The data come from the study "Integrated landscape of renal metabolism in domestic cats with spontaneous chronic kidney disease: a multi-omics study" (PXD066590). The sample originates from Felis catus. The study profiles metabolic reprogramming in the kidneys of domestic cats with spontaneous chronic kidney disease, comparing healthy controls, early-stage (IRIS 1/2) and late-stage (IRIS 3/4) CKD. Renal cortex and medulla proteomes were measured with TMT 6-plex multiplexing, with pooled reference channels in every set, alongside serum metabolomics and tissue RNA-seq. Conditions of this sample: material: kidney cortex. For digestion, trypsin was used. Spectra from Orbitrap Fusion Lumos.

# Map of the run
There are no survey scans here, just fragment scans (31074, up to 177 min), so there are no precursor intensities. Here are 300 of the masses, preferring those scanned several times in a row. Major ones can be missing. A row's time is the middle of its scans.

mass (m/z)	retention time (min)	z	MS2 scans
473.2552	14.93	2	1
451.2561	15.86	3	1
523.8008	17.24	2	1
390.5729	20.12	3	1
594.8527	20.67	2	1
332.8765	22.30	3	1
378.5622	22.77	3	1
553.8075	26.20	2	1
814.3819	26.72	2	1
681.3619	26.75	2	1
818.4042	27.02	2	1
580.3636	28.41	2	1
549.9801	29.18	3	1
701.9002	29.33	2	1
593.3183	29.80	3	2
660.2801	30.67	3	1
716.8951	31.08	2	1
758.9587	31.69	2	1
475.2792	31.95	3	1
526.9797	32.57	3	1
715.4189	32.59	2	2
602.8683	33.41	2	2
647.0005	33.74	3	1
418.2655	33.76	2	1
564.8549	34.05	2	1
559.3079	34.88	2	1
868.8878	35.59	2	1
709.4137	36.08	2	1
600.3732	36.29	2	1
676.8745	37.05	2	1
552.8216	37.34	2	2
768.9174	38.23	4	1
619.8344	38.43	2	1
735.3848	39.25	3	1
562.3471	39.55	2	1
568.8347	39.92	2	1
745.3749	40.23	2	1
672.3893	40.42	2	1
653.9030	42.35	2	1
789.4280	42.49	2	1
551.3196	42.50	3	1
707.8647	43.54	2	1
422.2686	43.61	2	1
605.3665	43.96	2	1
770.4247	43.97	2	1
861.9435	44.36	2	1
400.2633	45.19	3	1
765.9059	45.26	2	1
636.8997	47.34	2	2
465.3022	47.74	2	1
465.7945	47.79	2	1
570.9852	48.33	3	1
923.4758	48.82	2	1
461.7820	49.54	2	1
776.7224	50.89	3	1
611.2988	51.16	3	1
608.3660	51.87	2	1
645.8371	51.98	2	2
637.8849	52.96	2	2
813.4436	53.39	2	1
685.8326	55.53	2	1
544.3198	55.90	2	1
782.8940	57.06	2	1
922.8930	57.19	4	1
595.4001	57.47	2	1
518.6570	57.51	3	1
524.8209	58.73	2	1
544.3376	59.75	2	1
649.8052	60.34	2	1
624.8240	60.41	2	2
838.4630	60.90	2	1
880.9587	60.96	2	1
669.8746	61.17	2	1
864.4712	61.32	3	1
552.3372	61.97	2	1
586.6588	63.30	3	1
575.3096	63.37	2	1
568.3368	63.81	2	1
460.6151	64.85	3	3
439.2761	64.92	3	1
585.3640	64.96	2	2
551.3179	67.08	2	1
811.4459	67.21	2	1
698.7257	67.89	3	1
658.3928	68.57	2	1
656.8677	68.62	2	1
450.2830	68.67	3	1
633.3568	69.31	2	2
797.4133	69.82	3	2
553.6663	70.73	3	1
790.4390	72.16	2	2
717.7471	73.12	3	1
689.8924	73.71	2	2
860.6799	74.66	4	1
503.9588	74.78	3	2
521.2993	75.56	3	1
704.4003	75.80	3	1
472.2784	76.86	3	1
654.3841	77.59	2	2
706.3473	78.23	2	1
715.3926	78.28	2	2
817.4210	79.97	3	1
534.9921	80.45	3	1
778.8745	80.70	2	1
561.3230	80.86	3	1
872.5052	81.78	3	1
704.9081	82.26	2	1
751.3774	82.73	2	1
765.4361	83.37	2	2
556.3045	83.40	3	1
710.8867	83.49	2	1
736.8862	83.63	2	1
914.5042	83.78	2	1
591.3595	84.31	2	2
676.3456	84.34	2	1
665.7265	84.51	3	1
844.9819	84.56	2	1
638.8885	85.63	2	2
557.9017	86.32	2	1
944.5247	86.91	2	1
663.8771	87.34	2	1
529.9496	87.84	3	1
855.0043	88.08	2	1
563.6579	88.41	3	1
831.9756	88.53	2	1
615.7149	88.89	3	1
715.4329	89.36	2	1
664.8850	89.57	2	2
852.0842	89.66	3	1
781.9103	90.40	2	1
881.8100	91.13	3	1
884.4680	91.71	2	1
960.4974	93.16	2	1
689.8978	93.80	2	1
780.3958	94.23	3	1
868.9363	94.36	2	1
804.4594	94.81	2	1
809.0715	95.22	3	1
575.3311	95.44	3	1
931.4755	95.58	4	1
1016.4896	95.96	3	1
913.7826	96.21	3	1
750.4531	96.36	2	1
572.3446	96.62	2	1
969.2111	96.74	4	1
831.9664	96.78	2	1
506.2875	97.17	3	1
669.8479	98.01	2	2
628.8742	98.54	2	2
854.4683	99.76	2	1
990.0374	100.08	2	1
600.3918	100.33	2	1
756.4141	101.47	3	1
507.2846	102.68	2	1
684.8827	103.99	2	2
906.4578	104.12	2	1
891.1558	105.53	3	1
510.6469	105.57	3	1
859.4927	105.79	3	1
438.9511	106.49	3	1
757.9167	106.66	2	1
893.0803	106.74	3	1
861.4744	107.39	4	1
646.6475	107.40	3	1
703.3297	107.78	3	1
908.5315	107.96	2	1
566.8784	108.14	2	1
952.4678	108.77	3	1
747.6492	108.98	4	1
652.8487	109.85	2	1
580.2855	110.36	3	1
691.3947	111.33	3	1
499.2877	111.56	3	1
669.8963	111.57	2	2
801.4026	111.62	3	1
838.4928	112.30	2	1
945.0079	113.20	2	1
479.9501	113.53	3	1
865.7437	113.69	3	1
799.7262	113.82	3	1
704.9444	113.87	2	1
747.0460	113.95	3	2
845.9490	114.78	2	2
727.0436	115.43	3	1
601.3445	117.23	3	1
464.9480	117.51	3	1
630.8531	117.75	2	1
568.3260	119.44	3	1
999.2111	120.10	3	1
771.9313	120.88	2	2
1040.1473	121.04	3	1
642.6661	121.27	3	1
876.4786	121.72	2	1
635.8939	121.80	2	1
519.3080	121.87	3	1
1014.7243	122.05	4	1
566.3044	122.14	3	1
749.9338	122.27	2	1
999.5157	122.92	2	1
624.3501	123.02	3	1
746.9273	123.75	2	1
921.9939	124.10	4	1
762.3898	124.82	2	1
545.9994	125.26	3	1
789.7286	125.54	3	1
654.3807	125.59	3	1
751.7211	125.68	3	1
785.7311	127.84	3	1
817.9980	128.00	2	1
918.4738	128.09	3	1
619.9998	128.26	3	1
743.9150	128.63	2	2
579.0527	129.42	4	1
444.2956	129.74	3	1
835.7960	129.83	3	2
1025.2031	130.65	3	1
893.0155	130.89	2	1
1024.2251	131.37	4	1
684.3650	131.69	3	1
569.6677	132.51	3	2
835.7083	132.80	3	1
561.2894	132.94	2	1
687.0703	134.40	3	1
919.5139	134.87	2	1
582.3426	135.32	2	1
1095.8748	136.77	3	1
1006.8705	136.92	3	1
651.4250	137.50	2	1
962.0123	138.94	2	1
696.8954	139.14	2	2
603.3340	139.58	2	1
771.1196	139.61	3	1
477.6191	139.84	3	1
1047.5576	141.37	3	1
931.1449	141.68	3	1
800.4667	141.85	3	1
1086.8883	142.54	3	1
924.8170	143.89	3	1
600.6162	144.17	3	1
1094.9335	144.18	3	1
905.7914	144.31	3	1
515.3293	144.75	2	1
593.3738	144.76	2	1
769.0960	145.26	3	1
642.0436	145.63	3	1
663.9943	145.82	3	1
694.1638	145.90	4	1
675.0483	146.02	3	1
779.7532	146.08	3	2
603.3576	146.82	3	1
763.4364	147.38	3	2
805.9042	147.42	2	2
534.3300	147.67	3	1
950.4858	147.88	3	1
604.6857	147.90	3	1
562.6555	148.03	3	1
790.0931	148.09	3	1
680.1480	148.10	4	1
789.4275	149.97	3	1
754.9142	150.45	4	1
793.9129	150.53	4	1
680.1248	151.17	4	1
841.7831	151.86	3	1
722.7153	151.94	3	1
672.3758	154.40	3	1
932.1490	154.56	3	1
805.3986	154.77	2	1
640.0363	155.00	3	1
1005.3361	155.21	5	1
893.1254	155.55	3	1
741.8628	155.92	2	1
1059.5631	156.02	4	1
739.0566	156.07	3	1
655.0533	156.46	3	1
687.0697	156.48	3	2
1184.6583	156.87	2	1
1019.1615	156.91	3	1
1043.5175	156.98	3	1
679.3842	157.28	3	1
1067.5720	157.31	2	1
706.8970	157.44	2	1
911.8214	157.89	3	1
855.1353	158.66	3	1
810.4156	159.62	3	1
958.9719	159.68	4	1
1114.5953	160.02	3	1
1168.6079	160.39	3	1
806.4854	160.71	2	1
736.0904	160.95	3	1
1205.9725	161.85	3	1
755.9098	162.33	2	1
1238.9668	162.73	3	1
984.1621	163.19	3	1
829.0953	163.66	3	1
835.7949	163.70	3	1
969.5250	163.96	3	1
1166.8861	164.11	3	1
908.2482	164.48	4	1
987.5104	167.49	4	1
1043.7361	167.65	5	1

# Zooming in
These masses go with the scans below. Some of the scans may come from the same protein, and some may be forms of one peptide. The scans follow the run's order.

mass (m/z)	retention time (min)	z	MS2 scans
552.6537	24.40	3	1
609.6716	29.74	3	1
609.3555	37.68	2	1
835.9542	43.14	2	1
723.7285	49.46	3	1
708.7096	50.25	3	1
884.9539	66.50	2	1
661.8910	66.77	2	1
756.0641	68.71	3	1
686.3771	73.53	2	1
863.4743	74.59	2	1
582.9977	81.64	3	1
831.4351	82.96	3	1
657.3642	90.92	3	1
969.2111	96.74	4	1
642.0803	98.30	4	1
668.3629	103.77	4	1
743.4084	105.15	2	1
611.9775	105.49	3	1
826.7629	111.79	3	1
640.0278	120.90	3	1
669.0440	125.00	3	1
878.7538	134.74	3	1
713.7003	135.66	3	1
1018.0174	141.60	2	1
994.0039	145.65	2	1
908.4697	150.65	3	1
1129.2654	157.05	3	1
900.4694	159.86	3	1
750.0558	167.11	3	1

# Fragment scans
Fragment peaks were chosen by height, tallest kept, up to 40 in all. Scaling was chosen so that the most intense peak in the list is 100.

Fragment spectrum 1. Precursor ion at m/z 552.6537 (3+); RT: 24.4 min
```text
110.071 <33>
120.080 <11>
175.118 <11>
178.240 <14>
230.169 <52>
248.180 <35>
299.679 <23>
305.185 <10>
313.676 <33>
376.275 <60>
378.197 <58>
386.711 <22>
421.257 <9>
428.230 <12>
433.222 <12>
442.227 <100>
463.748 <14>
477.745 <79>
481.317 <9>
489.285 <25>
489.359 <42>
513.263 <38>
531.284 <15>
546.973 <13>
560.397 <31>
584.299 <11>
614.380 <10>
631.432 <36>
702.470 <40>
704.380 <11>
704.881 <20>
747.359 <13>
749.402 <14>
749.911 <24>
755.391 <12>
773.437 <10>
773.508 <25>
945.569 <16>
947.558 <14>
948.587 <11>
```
What it could be:
1) (tmt)-TASHEQAAAALK(tmt) (99%)
From: Disks large homolog 1 (DLG1, A0ABI7X870)
Annotated peaks: 442.23 is b6++, 477.75 is b7++, 376.28 is y1, 378.20 is b5++, 230.17 is intact tag, 489.36 is y2, 702.47 is y5, 513.26 is b8++, 631.43 is y4, 110.07 is imm H, 313.68 is b4++, 560.40 is y3, 773.51 is y6, 489.29 is b3, 546.97 is p-NH3+++, 433.22 is b6-H2O++, 755.39 is b5, 584.30 is b10++

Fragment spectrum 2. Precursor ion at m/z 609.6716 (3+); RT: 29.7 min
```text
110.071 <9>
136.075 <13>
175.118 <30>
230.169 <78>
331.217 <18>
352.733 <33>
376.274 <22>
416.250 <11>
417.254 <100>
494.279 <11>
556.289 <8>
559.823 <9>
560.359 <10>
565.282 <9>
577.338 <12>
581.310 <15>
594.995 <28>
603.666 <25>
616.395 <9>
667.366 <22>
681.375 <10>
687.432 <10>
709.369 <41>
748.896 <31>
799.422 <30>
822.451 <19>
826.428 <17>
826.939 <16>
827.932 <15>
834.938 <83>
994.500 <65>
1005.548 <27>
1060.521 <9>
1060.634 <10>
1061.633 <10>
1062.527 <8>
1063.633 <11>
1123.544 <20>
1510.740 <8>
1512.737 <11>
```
What it could be:
1) (tmt)-TYSQIGDEATK(tmt)R (99%)
From: BD-FAE-like domain-containing protein (AFMID, A0ABI7ZWC9)
Annotated peaks: 417.25 is y5++, 230.17 is intact tag, 994.50 is b7, 709.37 is b4, 352.73 is y4++, 748.90 is y11++, 175.12 is y1, 1005.55 is y7, 603.67 is p-H2O+++, 667.37 is y10++, 1123.54 is b8, 822.45 is b5, 331.22 is b1, 826.94 is b11++, 581.31 is b3, 136.08 is imm Y, 494.28 is b2, 681.38 is a4, 687.43 is y4-NH3, 616.40 is y3-NH3, 559.82 is y8++

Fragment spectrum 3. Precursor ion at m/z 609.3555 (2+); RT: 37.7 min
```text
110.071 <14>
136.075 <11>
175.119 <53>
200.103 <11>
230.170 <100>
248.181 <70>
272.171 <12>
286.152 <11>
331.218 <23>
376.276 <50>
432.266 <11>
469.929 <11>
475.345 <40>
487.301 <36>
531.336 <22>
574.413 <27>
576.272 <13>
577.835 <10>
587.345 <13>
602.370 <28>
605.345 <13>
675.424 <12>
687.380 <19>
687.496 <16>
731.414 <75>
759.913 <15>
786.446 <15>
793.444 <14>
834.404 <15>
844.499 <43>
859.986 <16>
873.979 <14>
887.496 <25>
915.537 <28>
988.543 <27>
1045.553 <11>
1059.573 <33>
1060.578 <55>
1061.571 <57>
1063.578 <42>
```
What it could be:
1) (tmt)-TTVAELAQR (99%)
From: Plectin (PYGM, A0ABI7VTX6)
Annotated peaks: 230.17 is intact tag, 731.41 is b5, 175.12 is y1, 844.50 is b6, 487.30 is y4, 915.54 is b7, 602.37 is b4, 887.50 is y8, 331.22 is b1, 531.34 is b3, 687.38 is y6, 786.45 is y7, 286.15 is y2-NH3, 432.27 is b2

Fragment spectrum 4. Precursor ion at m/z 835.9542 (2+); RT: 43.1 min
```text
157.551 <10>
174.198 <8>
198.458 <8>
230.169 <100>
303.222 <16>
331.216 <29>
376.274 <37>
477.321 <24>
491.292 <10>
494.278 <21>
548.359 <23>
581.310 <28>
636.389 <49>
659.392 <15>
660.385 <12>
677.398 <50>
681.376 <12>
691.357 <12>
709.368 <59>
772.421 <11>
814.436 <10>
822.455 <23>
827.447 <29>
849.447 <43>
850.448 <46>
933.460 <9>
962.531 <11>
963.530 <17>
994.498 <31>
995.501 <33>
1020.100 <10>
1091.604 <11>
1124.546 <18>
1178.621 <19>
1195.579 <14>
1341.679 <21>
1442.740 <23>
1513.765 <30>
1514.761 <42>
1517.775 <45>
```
Compared with scan 2, this peptide measures about 156.10 Da lighter. Recurring here: scan 2's b1, b2, b3, b4, b5 and b7. Moved by the same mass: scan 2's y7 to 849.45 (y6 here).
What it could be:
1) (tmt)-TYSQIGDEATK(tmt) (99%)
From: BD-FAE-like domain-containing protein (AFMID, A0ABI7ZWC9)
Annotated peaks: 230.17 is intact tag, 709.37 is b4, 677.40 is y4, 850.45 is y6 13C, 849.45 is y6, 376.27 is y1, 995.50 is b7 13C, 994.50 is b7, 331.22 is b1, 581.31 is b3, 477.32 is y2, 822.46 is b5, 548.36 is y3, 494.28 is b2, 303.22 is a1, 659.39 is y4-H2O, 681.38 is a4, 691.36 is b4-H2O, 962.53 is y7

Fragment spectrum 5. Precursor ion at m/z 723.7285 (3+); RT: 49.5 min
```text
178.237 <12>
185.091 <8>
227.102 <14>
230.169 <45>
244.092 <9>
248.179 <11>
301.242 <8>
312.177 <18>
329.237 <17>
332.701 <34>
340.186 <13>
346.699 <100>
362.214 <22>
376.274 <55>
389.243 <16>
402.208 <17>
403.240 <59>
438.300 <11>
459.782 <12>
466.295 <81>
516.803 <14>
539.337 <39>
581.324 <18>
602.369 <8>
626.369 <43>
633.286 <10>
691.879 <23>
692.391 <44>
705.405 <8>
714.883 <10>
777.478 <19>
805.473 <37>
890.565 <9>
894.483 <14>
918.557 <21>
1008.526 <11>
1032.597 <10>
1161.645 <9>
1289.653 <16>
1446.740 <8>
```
What it could be:
1) (tmt)-VHPEIINENGNPSYK(tmt) (99%)
From: Thioredoxin domain-containing protein 12 (TXNDC12, A0ABI7YSH7)
Annotated peaks: 346.70 is b4++, 466.30 is b2, 403.24 is b5++, 376.27 is y1, 230.17 is intact tag, 692.39 is b4, 626.37 is y3, 539.34 is y2, 805.47 is b5, 362.21 is y4++, 918.56 is b6, 777.48 is a5, 581.32 is b8++, 329.24 is b1, 516.80 is b7++, 894.48 is y6, 227.10 is internal PE, 340.19 is internal PEI, 459.78 is b6++, 1008.53 is y7, 438.30 is a2, 1032.60 is b7, 1161.65 is b8, 244.09 is internal NE, 890.57 is a6, 185.09 is internal PS, 1446.74 is b11, 705.41 is y4-H2O, 301.24 is a1

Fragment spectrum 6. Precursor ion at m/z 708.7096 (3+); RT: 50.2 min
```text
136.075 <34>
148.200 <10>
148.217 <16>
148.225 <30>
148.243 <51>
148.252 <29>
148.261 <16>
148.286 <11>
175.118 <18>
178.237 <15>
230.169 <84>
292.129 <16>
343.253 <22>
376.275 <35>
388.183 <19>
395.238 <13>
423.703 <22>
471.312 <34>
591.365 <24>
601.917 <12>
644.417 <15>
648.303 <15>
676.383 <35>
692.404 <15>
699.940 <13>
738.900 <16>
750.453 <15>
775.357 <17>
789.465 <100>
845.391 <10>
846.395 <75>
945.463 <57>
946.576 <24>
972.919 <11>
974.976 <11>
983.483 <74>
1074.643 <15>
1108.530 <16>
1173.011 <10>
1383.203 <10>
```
What it could be:
1) (tmt)-QC(cam)EQAVYQVPTSQK(tmt) (99%)
From: PID domain-containing protein (DAB1, A0ABI8A6X6)
Annotated peaks: 789.47 is y5, 230.17 is intact tag, 846.40 is b5, 945.46 is b6, 376.28 is y1, 136.08 is imm Y, 591.37 is y3, 775.36 is b4, 1108.53 is b7, 395.24 is y5++

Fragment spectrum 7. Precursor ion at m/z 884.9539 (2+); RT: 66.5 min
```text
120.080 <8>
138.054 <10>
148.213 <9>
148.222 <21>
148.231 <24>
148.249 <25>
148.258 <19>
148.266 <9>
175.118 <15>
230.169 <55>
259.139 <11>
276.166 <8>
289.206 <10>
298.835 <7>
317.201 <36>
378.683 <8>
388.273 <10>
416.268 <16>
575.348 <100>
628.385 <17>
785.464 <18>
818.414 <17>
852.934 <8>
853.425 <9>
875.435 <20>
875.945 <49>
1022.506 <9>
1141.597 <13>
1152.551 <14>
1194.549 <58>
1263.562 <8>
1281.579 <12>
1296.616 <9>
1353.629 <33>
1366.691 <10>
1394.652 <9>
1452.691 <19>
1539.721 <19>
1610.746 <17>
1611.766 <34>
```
What it could be:
1) (tmt)-SVGGSGGSGFGDSLVTR (99%)
From: Lamin A/C (LMNA, A0ABI7X8J7)
Annotated peaks: 575.35 is y5, 1194.55 is b12, 230.17 is intact tag, 875.95 is p-H2O++, 317.20 is b1, 1353.63 is y15, 875.44 is b9, 1452.69 is y16, 818.41 is b8, 416.27 is b2, 175.12 is y1, 1152.55 is y12, 1281.58 is b13, 259.14 is y2-NH3, 289.21 is a1, 388.27 is a2, 1022.51 is b10, 1296.62 is y14, 1394.65 is b14, 1263.56 is b13-H2O, 276.17 is y2, 120.08 is imm F

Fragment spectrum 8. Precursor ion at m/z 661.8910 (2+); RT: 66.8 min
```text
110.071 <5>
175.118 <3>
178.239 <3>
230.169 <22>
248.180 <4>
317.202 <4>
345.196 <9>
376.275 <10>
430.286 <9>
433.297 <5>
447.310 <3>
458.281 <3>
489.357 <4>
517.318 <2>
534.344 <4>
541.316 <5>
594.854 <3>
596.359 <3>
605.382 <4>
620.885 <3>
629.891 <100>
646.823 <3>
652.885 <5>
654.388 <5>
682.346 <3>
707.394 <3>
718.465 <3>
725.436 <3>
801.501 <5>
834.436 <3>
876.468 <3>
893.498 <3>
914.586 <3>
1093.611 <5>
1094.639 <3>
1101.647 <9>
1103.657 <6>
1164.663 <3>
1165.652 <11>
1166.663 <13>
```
What it could be:
1) (tmt)-SLSVMEAK(tmt) (99%)
From: Alanine--tRNA ligase (AARS1, A0ABI7WAV0)
Annotated peaks: 230.17 is intact tag, 376.28 is y1, 345.20 is y4-H2O++, 430.29 is b2, 652.89 is p-H2O++, 317.20 is b1, 447.31 is y2, 707.39 is y4, 876.47 is b6, 893.50 is y6, 517.32 is b3

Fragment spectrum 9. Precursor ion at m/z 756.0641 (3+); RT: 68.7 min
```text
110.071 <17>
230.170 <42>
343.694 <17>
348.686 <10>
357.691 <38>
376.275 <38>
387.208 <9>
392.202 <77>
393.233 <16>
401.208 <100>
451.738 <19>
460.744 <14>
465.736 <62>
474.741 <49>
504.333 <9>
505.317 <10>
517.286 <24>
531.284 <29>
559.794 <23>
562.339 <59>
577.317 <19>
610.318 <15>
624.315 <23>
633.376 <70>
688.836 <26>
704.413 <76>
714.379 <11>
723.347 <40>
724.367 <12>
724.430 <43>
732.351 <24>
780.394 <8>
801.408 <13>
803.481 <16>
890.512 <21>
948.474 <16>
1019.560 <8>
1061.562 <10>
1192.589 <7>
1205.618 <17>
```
What it could be:
1) (tmt)-YPSHSFIGEESVAAGEK(tmt) (99%)
From: Inositol-1-monophosphatase (IMPA1, A0ABI7W7E2)
Annotated peaks: 401.21 is b5++, 392.20 is b5-H2O++, 704.41 is y5, 633.38 is y4, 465.74 is b6-H2O++, 562.34 is y3, 474.74 is b6++, 230.17 is intact tag, 723.35 is b11-H2O++, 357.69 is b4++, 376.28 is y1, 531.28 is b7++, 688.84 is b10++, 732.35 is b11++, 624.32 is b9++, 559.79 is b8++, 890.51 is y7, 577.32 is b3, 1205.62 is y10, 110.07 is imm H, 948.47 is b6, 803.48 is y6, 393.23 is b1, 801.41 is b5, 714.38 is b4, 348.69 is b4-H2O++, 505.32 is y2, 1061.56 is b7, 1019.56 is y8

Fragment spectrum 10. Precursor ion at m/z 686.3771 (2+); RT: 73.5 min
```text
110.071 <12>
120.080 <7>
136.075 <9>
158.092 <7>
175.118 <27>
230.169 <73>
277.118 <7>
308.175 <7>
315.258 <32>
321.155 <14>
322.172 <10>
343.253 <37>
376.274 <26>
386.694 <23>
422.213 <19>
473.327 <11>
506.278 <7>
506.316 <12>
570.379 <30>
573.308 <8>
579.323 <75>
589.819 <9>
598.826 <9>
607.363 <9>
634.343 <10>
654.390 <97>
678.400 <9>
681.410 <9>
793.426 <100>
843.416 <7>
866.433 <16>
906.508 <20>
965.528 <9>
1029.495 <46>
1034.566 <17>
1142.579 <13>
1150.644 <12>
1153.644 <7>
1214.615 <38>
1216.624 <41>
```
What it could be:
1) (tmt)-IYTADIQYR (99%)
From: VWFA domain-containing protein (ITGA1, A0ABI7XSL0)
Annotated peaks: 793.43 is b5, 579.32 is y4, 230.17 is intact tag, 1029.50 is y8, 343.25 is b1, 315.26 is a1, 175.12 is y1, 906.51 is b6, 1034.57 is b7, 866.43 is y7, 321.16 is y2-NH3, 506.32 is b2, 136.08 is imm Y, 607.36 is b3, 678.40 is b4, 158.09 is y1-NH3

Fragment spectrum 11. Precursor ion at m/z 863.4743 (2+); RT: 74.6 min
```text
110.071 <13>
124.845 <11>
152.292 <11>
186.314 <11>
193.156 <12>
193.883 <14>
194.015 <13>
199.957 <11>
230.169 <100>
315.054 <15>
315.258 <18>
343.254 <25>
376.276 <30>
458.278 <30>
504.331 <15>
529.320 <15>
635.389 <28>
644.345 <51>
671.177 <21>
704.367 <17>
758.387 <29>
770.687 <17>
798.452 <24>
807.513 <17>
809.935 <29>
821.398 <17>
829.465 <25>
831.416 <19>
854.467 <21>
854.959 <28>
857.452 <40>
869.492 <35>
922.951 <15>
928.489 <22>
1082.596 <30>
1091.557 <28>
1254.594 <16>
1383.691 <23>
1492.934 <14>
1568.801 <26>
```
What it could be:
1) (tmt)-IDAN(deam)NVAYTTGK(tmt) (99%)
From: gamma-butyrobetaine dioxygenase (BBOX1, A0ABI7XT10)
Annotated peaks: 230.17 is intact tag, 644.35 is b4, 857.45 is b6, 869.49 is y6, 458.28 is b2, 376.28 is y1, 1082.60 is y8, 758.39 is b5, 635.39 is y4, 854.96 is p-NH3++, 1091.56 is b8, 343.25 is b1, 829.47 is a6, 798.45 is y5, 1383.69 is y11, 928.49 is b7, 854.47 is p-H2O++, 315.26 is a1, 529.32 is b3

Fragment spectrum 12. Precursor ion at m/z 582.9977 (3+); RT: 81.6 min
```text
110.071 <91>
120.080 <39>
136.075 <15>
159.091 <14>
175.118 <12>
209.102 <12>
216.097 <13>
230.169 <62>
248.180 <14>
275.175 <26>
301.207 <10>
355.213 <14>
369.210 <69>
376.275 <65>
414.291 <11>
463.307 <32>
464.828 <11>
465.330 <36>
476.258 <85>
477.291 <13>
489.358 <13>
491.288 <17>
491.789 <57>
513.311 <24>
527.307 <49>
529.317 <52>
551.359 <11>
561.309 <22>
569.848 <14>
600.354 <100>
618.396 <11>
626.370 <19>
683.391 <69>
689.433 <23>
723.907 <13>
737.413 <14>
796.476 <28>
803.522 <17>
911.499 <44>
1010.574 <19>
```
What it could be:
1) (tmt)-ALN(deam)AHVDLGYSK(tmt) (99%)
From: NIPSNAP domain-containing protein (NIPSNAP3B, A0ABI7WQD2)
Annotated peaks: 600.35 is b4, 110.07 is imm H, 476.26 is b7++, 369.21 is b5++, 683.39 is y4, 376.28 is y1, 230.17 is intact tag, 529.32 is b3, 911.50 is y6, 463.31 is y2, 796.48 is y5, 561.31 is b9++, 626.37 is y3, 1010.57 is y7, 136.08 is imm Y, 737.41 is b5, 209.10 is internal AH, 414.29 is b2, 301.21 is b1

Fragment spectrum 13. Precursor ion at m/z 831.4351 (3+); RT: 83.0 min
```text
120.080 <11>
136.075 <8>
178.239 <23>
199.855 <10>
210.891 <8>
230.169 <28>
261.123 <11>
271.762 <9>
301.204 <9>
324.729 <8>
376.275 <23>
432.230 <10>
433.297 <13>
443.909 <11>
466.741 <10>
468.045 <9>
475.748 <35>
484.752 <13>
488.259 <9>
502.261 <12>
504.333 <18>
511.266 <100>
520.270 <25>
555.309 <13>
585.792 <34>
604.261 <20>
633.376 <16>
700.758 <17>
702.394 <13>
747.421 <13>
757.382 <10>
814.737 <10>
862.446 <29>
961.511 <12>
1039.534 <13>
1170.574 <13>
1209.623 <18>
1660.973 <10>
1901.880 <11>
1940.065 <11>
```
What it could be:
1) (tmt)-THSPQTSAMLFTVDNEAGK(tmt) (99%)
From: Alanine--tRNA ligase (AARS1, A0ABI7WAV0)
Annotated peaks: 511.27 is b8-H2O++, 475.75 is b7-H2O++, 585.79 is b9++, 862.45 is y6, 230.17 is intact tag, 520.27 is b8++, 376.28 is y1, 504.33 is y3, 1209.62 is y9, 633.38 is y4, 555.31 is b3, 1039.53 is b8, 747.42 is y5, 484.75 is b7++, 433.30 is y2, 1170.57 is b9, 961.51 is y7, 120.08 is imm F, 757.38 is b12-H2O++, 432.23 is b6-H2O++

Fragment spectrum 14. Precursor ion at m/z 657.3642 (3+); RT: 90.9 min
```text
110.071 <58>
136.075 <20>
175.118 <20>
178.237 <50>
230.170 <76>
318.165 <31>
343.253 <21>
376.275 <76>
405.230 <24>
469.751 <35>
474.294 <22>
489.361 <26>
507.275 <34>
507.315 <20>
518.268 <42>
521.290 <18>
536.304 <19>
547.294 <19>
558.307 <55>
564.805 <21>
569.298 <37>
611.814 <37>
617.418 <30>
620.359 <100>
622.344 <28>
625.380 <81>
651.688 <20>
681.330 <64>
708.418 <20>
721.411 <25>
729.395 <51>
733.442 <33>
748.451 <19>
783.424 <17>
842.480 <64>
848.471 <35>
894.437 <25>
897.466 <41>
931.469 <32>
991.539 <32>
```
What it could be:
1) (tmt)-LEEQLHNEMQLK(tmt) (99%)
From: Rho-associated protein kinase (ROCK1, A0ABI7WP36)
Annotated peaks: 376.28 is y1, 230.17 is intact tag, 842.48 is b5, 110.07 is imm H, 729.40 is b4, 611.81 is b8++, 991.54 is y6, 617.42 is y3, 489.36 is y2, 343.25 is b1, 564.81 is y7++, 651.69 is p-NH3+++, 547.29 is b7++, 748.45 is y4

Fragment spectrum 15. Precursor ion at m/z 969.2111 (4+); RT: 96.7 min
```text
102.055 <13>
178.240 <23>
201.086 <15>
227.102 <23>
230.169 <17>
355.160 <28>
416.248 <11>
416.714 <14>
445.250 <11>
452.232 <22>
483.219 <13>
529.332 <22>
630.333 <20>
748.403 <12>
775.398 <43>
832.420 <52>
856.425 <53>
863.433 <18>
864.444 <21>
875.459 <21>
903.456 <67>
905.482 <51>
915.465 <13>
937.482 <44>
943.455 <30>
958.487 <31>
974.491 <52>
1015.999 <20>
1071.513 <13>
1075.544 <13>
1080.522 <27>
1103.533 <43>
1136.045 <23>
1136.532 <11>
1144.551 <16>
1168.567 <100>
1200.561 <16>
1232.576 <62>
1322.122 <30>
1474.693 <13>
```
What it could be:
1) (tmt)-WLMDGAAEEPEQQEDSTSK(tmt)DPQSPEGQAQAR (99%)
From: Paralemmin 3 (PALM3, A0ABI8ASW0)
Annotated peaks: 1168.57 is y11, 903.46 is b6, 1232.58 is b9, 856.43 is y8, 974.49 is b7, 832.42 is b5, 775.40 is b4, 1103.53 is b8, 958.49 is y16++, 943.46 is y9, 355.16 is internal PEQ, 1080.52 is y18++, 1136.05 is y19-NH3++, 227.10 is internal EP, 529.33 is b2, 875.46 is a6, 864.44 is y14++, 1016.00 is y17++, 630.33 is y6, 230.17 is intact tag, 1144.55 is y19++, 201.09 is internal AE, 1075.54 is a8, 1071.51 is y10, 102.06 is imm E, 483.22 is internal PEQQ, 445.25 is y4, 416.25 is b1

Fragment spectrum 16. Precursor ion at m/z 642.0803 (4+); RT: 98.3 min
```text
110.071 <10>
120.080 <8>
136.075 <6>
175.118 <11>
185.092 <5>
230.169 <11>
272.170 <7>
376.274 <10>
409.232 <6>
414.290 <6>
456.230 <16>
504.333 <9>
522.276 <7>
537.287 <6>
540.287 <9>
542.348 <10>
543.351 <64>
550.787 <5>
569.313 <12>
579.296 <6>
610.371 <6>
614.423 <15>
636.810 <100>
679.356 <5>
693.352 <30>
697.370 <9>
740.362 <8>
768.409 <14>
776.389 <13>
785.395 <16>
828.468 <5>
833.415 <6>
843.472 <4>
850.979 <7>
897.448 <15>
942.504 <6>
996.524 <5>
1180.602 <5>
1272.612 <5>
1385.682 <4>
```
What it could be:
1) (tmt)-RVDGAEWGGDLPSVEAQLGSHR (99%)
From: Plectin (PYGM, A0ABI7VTX6)
Annotated peaks: 636.81 is b10++, 693.35 is b11++, 785.40 is b13++, 456.23 is y4, 897.45 is y8, 768.41 is y7, 776.39 is b13-H2O++, 569.31 is y5, 175.12 is y1, 230.17 is intact tag, 110.07 is imm H, 697.37 is y6, 522.28 is b7++, 579.30 is b9++, 185.09 is internal PS, 679.36 is y6-H2O, 550.79 is b8++, 996.52 is y9, 1180.60 is y11, 1272.61 is b10

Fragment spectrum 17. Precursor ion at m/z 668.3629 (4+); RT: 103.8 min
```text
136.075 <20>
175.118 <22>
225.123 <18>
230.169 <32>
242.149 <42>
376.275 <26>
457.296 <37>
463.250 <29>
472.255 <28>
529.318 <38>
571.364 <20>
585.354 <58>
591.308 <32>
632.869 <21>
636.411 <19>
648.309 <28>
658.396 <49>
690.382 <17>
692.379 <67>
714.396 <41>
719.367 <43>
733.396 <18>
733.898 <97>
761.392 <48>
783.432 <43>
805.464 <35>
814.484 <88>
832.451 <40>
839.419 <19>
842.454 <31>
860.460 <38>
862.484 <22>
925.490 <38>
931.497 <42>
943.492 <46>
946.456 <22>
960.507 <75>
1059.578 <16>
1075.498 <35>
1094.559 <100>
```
What it could be:
1) (tmt)-EVAYLGNEVSDEEC(cam)LK(tmt)K(tmt) (99%)
From: N-acylneuraminate cytidylyltransferase (CMAS, A0ABI7YXC5)
Annotated peaks: 733.90 is y8++, 692.38 is b4, 783.43 is y9++, 529.32 is b3, 805.46 is b5, 230.17 is intact tag, 376.28 is y1, 862.48 is b6, 632.87 is y6++, 136.08 is imm Y, 690.38 is y7++

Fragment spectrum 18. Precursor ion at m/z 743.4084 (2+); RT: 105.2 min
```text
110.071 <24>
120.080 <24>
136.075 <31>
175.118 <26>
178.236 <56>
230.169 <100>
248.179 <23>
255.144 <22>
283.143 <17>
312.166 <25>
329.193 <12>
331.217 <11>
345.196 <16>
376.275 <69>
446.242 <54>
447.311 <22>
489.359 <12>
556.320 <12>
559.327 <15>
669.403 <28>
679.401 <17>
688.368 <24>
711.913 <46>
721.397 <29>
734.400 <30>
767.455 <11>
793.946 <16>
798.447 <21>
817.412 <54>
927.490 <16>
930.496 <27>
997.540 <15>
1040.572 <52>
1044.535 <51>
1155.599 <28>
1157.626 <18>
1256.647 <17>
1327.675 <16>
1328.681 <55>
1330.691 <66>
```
What it could be:
1) (tmt)-TDLEELNLGPR (99%)
From: AH domain-containing protein (ARFIP1, A0ABI7ZCG1)
Annotated peaks: 230.17 is intact tag, 817.41 is b5, 446.24 is b2, 1040.57 is y9, 1044.54 is b7, 734.40 is p-H2O++, 669.40 is y6, 1155.60 is y10, 930.50 is b6, 175.12 is y1, 312.17 is y3-NH3, 688.37 is b4, 255.14 is y2-NH3, 798.45 is y7, 1157.63 is b8, 927.49 is y8, 559.33 is b3, 329.19 is y3, 556.32 is y5, 331.22 is b1

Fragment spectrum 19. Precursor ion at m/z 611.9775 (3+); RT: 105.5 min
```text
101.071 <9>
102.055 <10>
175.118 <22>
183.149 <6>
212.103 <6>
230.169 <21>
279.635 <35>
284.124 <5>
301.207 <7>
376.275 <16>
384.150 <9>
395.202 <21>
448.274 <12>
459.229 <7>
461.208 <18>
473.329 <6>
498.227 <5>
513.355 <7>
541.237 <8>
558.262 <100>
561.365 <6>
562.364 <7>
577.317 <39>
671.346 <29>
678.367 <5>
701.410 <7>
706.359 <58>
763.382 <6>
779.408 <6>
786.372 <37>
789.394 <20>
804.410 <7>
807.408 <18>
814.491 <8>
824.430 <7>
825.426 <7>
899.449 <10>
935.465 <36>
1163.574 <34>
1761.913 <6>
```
What it could be:
1) (tmt)-AFEETQIDIPGGGDR (99%)
From: Plectin (PYGM, A0ABI7VTX6)
Annotated peaks: 558.26 is y6, 706.36 is b4, 577.32 is b3, 786.37 is y8, 935.47 is b6, 279.64 is y6++, 1163.57 is b8, 671.35 is y7, 175.12 is y1, 230.17 is intact tag, 789.39 is b5-H2O, 807.41 is b5, 461.21 is y5, 448.27 is b2, 102.06 is imm E, 899.45 is y9, 384.15 is internal PGGGD, 101.07 is imm Q, 541.24 is y6-NH3, 301.21 is b1, 212.10 is internal PGG, 779.41 is a5, 678.37 is a4

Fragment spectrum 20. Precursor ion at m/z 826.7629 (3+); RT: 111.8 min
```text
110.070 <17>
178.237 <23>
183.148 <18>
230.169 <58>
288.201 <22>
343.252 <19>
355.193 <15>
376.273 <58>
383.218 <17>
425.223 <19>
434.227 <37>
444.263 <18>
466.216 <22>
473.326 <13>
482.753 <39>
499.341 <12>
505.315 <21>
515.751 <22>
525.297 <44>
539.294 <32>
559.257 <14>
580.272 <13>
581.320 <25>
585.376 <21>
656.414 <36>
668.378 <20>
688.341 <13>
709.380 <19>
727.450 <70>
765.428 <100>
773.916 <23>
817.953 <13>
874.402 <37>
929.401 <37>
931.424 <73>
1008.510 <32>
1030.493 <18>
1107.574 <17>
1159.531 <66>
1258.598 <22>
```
What it could be:
1) (tmt)-NETGGGEGVEVLVNEPYEK(tmt) (99%)
From: Phosphatidylinositol transfer protein alpha isoform (PITPNA, A0ABI8ALN4)
Annotated peaks: 765.43 is y4, 931.42 is b8, 1159.53 is b10, 230.17 is intact tag, 376.27 is y1, 874.40 is b7, 1008.51 is y6, 1258.60 is b11, 505.32 is y2, 668.38 is y3, 1030.49 is b9, 1107.57 is y7, 383.22 is y4++, 688.34 is b5

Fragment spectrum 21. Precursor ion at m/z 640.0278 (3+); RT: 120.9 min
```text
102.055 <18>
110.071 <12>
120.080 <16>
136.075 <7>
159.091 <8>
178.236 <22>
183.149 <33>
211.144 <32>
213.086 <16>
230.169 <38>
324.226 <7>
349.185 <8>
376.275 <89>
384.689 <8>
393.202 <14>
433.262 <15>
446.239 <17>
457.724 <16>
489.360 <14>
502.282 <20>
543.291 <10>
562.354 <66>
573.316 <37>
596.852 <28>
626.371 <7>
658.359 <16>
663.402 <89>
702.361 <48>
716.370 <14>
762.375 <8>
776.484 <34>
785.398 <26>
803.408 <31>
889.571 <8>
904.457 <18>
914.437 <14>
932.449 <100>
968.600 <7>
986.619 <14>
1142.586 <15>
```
What it could be:
1) (tmt)-ASNAETEPLLTWK(tmt) (99%)
From: Solute carrier family 13 member 3 (SLC13A3, A0ABI7YIX1)
Annotated peaks: 932.45 is b7, 663.40 is y3, 376.28 is y1, 562.35 is y2, 702.36 is b5, 230.17 is intact tag, 573.32 is b4, 776.48 is y4, 183.15 is internal PL-CO, 211.14 is internal PL, 803.41 is b6, 785.40 is b6-H2O, 502.28 is b3, 102.06 is imm E, 904.46 is a7, 1142.59 is b9, 986.62 is y6, 914.44 is b7-H2O, 159.09 is imm W, 889.57 is y5, 324.23 is internal PLL

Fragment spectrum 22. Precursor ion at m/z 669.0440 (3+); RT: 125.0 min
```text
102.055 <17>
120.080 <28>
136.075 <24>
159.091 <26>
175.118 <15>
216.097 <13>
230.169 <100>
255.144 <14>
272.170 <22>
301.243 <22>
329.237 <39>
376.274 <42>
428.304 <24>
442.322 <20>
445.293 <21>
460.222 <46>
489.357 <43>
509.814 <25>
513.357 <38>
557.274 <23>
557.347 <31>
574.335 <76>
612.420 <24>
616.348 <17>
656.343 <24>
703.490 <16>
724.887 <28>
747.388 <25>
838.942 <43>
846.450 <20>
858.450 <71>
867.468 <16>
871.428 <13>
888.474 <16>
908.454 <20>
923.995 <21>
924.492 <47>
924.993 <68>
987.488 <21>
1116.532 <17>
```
What it could be:
1) (tmt)-VVEWDEEFLK(tmt)PR (99%)
From: Ig-like domain-containing protein (IGSF3, A0ABI8A3X5)
Annotated peaks: 230.17 is intact tag, 574.34 is y7++, 858.45 is b5, 838.94 is y11++, 329.24 is b1, 557.35 is b3, 120.08 is imm F, 724.89 is y9++, 159.09 is imm W, 509.81 is y6++, 428.30 is b2, 272.17 is y2, 301.24 is a1, 987.49 is b6, 445.29 is y5++, 102.06 is imm E, 1116.53 is b7, 867.47 is b10++, 175.12 is y1, 255.14 is y2-NH3

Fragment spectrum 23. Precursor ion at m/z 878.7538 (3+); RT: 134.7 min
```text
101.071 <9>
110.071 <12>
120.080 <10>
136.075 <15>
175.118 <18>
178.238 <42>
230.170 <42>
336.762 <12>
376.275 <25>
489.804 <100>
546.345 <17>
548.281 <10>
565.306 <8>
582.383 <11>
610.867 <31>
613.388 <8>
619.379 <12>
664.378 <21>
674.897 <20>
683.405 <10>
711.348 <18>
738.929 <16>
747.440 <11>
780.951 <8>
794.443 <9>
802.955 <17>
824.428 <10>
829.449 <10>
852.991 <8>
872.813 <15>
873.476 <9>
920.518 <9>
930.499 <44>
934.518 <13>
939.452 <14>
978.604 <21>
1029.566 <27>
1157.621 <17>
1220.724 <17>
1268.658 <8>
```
What it could be:
1) SNLLHVPYGDGEGENLDIYFPER (90%)
From: BD-FAE-like domain-containing protein (AFMID, A0ABI7ZWC9)
Annotated peaks: 664.38 is b6, 711.35 is y5, 175.12 is y1, 136.08 is imm Y, 939.45 is y7, 110.07 is imm H, 120.08 is imm F, 548.28 is y4, 824.43 is y6, 565.31 is b5

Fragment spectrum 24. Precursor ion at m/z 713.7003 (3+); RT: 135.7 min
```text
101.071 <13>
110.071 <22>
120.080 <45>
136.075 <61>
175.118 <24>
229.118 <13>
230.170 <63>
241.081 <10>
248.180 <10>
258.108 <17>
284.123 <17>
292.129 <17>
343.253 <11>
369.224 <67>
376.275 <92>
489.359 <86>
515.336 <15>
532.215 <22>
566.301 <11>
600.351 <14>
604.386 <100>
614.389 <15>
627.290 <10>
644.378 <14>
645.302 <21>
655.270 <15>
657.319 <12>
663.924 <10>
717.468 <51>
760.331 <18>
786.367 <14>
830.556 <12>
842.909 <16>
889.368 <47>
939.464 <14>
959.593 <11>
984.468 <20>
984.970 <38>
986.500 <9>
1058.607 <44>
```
What it could be:
1) M(ox)QQQLDEYQELLDIK(tmt) (99%)
From: Lamin A/C (LMNA, A0ABI7X8J7)
Annotated peaks: 604.39 is y3, 376.28 is y1, 489.36 is y2, 230.17 is intact tag, 136.08 is imm Y, 717.47 is y4, 889.37 is b7, 532.22 is b4, 645.30 is b5, 760.33 is b6, 258.11 is internal QE, 292.13 is internal YQ, 229.12 is internal LD, 101.07 is imm Q, 830.56 is y5, 959.59 is y6, 627.29 is b5-H2O

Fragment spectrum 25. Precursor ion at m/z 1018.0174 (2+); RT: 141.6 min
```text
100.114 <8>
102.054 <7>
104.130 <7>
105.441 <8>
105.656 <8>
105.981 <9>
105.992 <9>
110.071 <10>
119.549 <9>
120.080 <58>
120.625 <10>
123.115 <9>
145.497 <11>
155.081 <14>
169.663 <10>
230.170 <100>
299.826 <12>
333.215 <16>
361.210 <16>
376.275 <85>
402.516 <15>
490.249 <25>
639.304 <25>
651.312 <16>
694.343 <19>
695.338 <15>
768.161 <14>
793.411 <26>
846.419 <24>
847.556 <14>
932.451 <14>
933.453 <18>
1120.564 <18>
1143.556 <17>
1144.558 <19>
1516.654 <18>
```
What it could be:
1) (tmt)-MEFGVVYSC(cam)LEDK(tmt) (99%)
From: Inositol-1-monophosphatase (IMPA1, A0ABI7W7E2)
Annotated peaks: 230.17 is intact tag, 376.28 is y1, 120.08 is imm F, 793.41 is b5, 490.25 is b2, 694.34 is b4, 1144.56 is y7 13C, 1143.56 is y7, 333.22 is a1, 361.21 is b1, 102.05 is imm E

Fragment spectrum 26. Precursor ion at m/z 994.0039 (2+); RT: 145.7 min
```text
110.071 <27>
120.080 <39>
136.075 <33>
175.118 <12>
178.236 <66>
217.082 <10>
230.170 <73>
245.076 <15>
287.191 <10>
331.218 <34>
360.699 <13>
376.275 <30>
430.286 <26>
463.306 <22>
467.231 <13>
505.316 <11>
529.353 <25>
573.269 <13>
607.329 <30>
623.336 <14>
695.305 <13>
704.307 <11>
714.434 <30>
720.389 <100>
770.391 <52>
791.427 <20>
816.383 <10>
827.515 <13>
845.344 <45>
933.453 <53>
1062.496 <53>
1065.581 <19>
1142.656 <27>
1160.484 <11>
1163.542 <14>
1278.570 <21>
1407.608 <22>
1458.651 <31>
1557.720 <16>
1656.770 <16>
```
What it could be:
1) (tmt)-TVVGQITVDMMYGGMR (90%)
From: Citrate synthase (CS, A0ABI7ZYG6)
Annotated peaks: 230.17 is intact tag, 845.34 is y7, 331.22 is b1, 136.08 is imm Y, 1458.65 is y13, 714.43 is b5, 1142.66 is b9, 430.29 is b2, 529.35 is b3, 1557.72 is y14, 1656.77 is y15, 827.52 is b6, 175.12 is y1, 1160.48 is y10
Probably co-isolated: (tmt)-VYDYYETDEFAIAEYSAPC(cam)SK(tmt)/3 at m/z 993.81, with 376.28 is y1, 463.31 is y2, 607.33 is b3, 623.34 is y3, 720.39 is y4, 770.39 is b4, 791.43 is y5, 933.45 is b5, 1062.50 is b6, 1163.54 is b7, 1278.57 is b8, 1407.61 is b9

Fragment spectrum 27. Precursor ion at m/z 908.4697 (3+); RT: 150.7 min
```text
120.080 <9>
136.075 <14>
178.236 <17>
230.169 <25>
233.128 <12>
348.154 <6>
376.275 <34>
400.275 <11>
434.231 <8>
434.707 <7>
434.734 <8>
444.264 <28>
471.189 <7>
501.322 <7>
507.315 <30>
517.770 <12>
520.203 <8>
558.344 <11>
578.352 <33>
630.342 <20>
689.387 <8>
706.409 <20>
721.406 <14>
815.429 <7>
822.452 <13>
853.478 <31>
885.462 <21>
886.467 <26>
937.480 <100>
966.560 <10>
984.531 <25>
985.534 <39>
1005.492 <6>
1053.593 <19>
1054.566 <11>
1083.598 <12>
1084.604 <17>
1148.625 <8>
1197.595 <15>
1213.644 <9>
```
What it could be:
1) (tmt)-AVTGYTDPYSGDTISLFQAMK(tmt) (99%)
From: Plectin (PYGM, A0ABI7VTX6)
Annotated peaks: 937.48 is b7, 376.28 is y1, 578.35 is y3, 853.48 is y5, 507.32 is y2, 230.17 is intact tag, 706.41 is y4, 1053.59 is y7, 1197.60 is b9, 721.41 is b5, 136.08 is imm Y, 822.45 is b6, 400.28 is b2, 558.34 is b4, 966.56 is y6, 120.08 is imm F, 689.39 is y4-NH3, 520.20 is internal PYSGD, 501.32 is b3, 348.15 is internal PYS

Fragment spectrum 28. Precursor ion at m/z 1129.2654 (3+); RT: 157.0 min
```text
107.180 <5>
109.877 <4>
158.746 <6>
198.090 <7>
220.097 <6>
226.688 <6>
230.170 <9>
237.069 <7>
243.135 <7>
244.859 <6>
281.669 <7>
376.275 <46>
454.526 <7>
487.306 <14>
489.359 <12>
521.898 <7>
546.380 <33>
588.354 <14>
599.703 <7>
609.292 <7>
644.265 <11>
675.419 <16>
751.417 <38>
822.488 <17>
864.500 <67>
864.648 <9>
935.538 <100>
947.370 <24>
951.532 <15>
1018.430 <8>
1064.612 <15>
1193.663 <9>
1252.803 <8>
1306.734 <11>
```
What it could be:
1) (tmt)-GTVTYIAPPGNYDTSDVVLELEFEGIK(tmt) (99%)
From: V-type proton ATPase catalytic subunit A (ATP6V1A, A0ABI7XGE4)
Annotated peaks: 935.54 is b7, 864.50 is b6, 376.28 is y1, 751.42 is b5, 546.38 is y3, 822.49 is y5, 675.42 is y4, 1064.61 is y7, 951.53 is y6, 487.31 is b3, 588.35 is b4, 489.36 is y2, 644.27 is internal PPGNYD, 1306.73 is y9, 230.17 is intact tag, 1193.66 is y8, 243.14 is internal LE

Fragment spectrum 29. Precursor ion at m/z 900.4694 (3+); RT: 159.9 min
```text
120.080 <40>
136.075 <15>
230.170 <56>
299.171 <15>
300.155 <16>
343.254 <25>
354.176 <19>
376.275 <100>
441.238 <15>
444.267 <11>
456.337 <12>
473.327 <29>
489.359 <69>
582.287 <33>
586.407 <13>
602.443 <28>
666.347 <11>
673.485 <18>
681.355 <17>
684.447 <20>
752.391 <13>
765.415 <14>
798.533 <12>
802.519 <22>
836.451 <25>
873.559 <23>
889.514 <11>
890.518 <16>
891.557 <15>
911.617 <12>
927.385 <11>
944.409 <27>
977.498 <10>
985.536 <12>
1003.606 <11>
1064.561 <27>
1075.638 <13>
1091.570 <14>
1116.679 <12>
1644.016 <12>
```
What it could be: unknown

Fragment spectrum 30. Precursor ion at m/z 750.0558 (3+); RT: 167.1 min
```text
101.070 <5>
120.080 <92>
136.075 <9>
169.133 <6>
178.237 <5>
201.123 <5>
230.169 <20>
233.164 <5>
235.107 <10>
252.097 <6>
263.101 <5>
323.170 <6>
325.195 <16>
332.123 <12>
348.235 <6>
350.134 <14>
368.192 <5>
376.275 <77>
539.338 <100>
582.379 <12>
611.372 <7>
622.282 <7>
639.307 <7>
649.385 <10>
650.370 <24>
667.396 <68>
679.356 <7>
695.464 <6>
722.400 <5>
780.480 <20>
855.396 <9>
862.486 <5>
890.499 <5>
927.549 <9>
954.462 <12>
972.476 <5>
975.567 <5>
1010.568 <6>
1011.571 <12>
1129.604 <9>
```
What it could be:
1) NGPVEAAFSVFSDFLQYK(tmt) (99%)
From: Cathepsin B (CTSB, A0ABI7WT34)
Annotated peaks: 539.34 is y2, 120.08 is imm F, 376.28 is y1, 667.40 is y3, 650.37 is y3-NH3, 780.48 is y4, 230.17 is intact tag, 350.13 is internal FSD, 954.46 is b10-H2O, 332.12 is internal FSD-H2O, 235.11 is internal FS, 649.39 is y3-H2O, 136.08 is imm Y, 855.40 is b9-H2O, 927.55 is y5, 1129.60 is y7, 622.28 is b7-NH3, 639.31 is b7, 252.10 is b3-NH3, 972.48 is b10, 368.19 is b4, 263.10 is internal DF, 101.07 is imm Q

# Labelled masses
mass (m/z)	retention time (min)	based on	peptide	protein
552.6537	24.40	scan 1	(tmt)-TASHEQAAAALK(tmt)	DLG1
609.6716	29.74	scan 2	(tmt)-TYSQIGDEATK(tmt)R	AFMID
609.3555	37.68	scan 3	(tmt)-TTVAELAQR	PYGM
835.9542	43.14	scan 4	(tmt)-TYSQIGDEATK(tmt)	AFMID
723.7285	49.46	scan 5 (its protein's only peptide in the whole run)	(tmt)-VHPEIINENGNPSYK(tmt)	TXNDC12 (rests on one peptide)
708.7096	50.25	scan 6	(tmt)-QC(cam)EQAVYQVPTSQK(tmt)	DAB1
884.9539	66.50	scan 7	(tmt)-SVGGSGGSGFGDSLVTR	LMNA
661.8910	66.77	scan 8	(tmt)-SLSVMEAK(tmt)	AARS1
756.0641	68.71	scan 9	(tmt)-YPSHSFIGEESVAAGEK(tmt)	IMPA1
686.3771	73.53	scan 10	(tmt)-IYTADIQYR	ITGA1
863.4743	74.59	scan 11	(tmt)-IDAN(deam)NVAYTTGK(tmt)	BBOX1
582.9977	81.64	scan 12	(tmt)-ALN(deam)AHVDLGYSK(tmt)	NIPSNAP3B
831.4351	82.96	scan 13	(tmt)-THSPQTSAMLFTVDNEAGK(tmt)	AARS1
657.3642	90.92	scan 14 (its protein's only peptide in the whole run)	(tmt)-LEEQLHNEMQLK(tmt)	ROCK1 (rests on one peptide)
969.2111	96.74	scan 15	(tmt)-WLMDGAAEEPEQQEDSTSK(tmt)DPQSPEGQAQAR	PALM3
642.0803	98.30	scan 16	(tmt)-RVDGAEWGGDLPSVEAQLGSHR	PYGM
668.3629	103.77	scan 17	(tmt)-EVAYLGNEVSDEEC(cam)LK(tmt)K(tmt)	CMAS
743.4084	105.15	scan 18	(tmt)-TDLEELNLGPR	ARFIP1
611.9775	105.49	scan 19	(tmt)-AFEETQIDIPGGGDR	PYGM
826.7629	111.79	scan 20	(tmt)-NETGGGEGVEVLVNEPYEK(tmt)	PITPNA
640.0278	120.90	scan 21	(tmt)-ASNAETEPLLTWK(tmt)	SLC13A3
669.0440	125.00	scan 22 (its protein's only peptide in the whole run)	(tmt)-VVEWDEEFLK(tmt)PR	IGSF3 (rests on one peptide)
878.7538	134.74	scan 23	SNLLHVPYGDGEGENLDIYFPER	AFMID
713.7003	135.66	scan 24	M(ox)QQQLDEYQELLDIK(tmt)	LMNA
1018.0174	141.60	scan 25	(tmt)-MEFGVVYSC(cam)LEDK(tmt)	IMPA1
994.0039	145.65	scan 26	(tmt)-TVVGQITVDMMYGGMR	Citrate synthase (A0ABI7ZYG6)
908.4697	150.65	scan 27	(tmt)-AVTGYTDPYSGDTISLFQAMK(tmt)	PYGM
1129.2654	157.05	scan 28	(tmt)-GTVTYIAPPGNYDTSDVVLELEFEGIK(tmt)	ATP6V1A
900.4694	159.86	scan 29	unknown	-
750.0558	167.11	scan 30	NGPVEAAFSVFSDFLQYK(tmt)	CTSB

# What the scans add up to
- Scans 2, 4 and 23: 3 peptides of BD-FAE-like domain-containing protein (AFMID, A0ABI7ZWC9). These scans cover residues 43-54 and 60-82 of its 343 residues.
- Scans 3, 16, 19 and 27: 4 peptides of Plectin (PYGM, A0ABI7VTX6). These scans cover residues 924-945, 3063-3071, 3818-3838 and 3952-3966 of its 4933 residues.
- Scans 7 and 24: 2 peptides of Lamin A/C (LMNA, A0ABI7X8J7). These scans cover residues 352-366 and 598-614 of its 634 residues.
- Scans 8 and 13: 2 peptides of Alanine--tRNA ligase (AARS1, A0ABI7WAV0). These scans cover residues 782-789 and 889-907 of its 977 residues.
- Scans 9 and 25: 2 peptides of Inositol-1-monophosphatase (IMPA1, A0ABI7W7E2). These scans cover residues 102-118 and 157-169 of its 317 residues.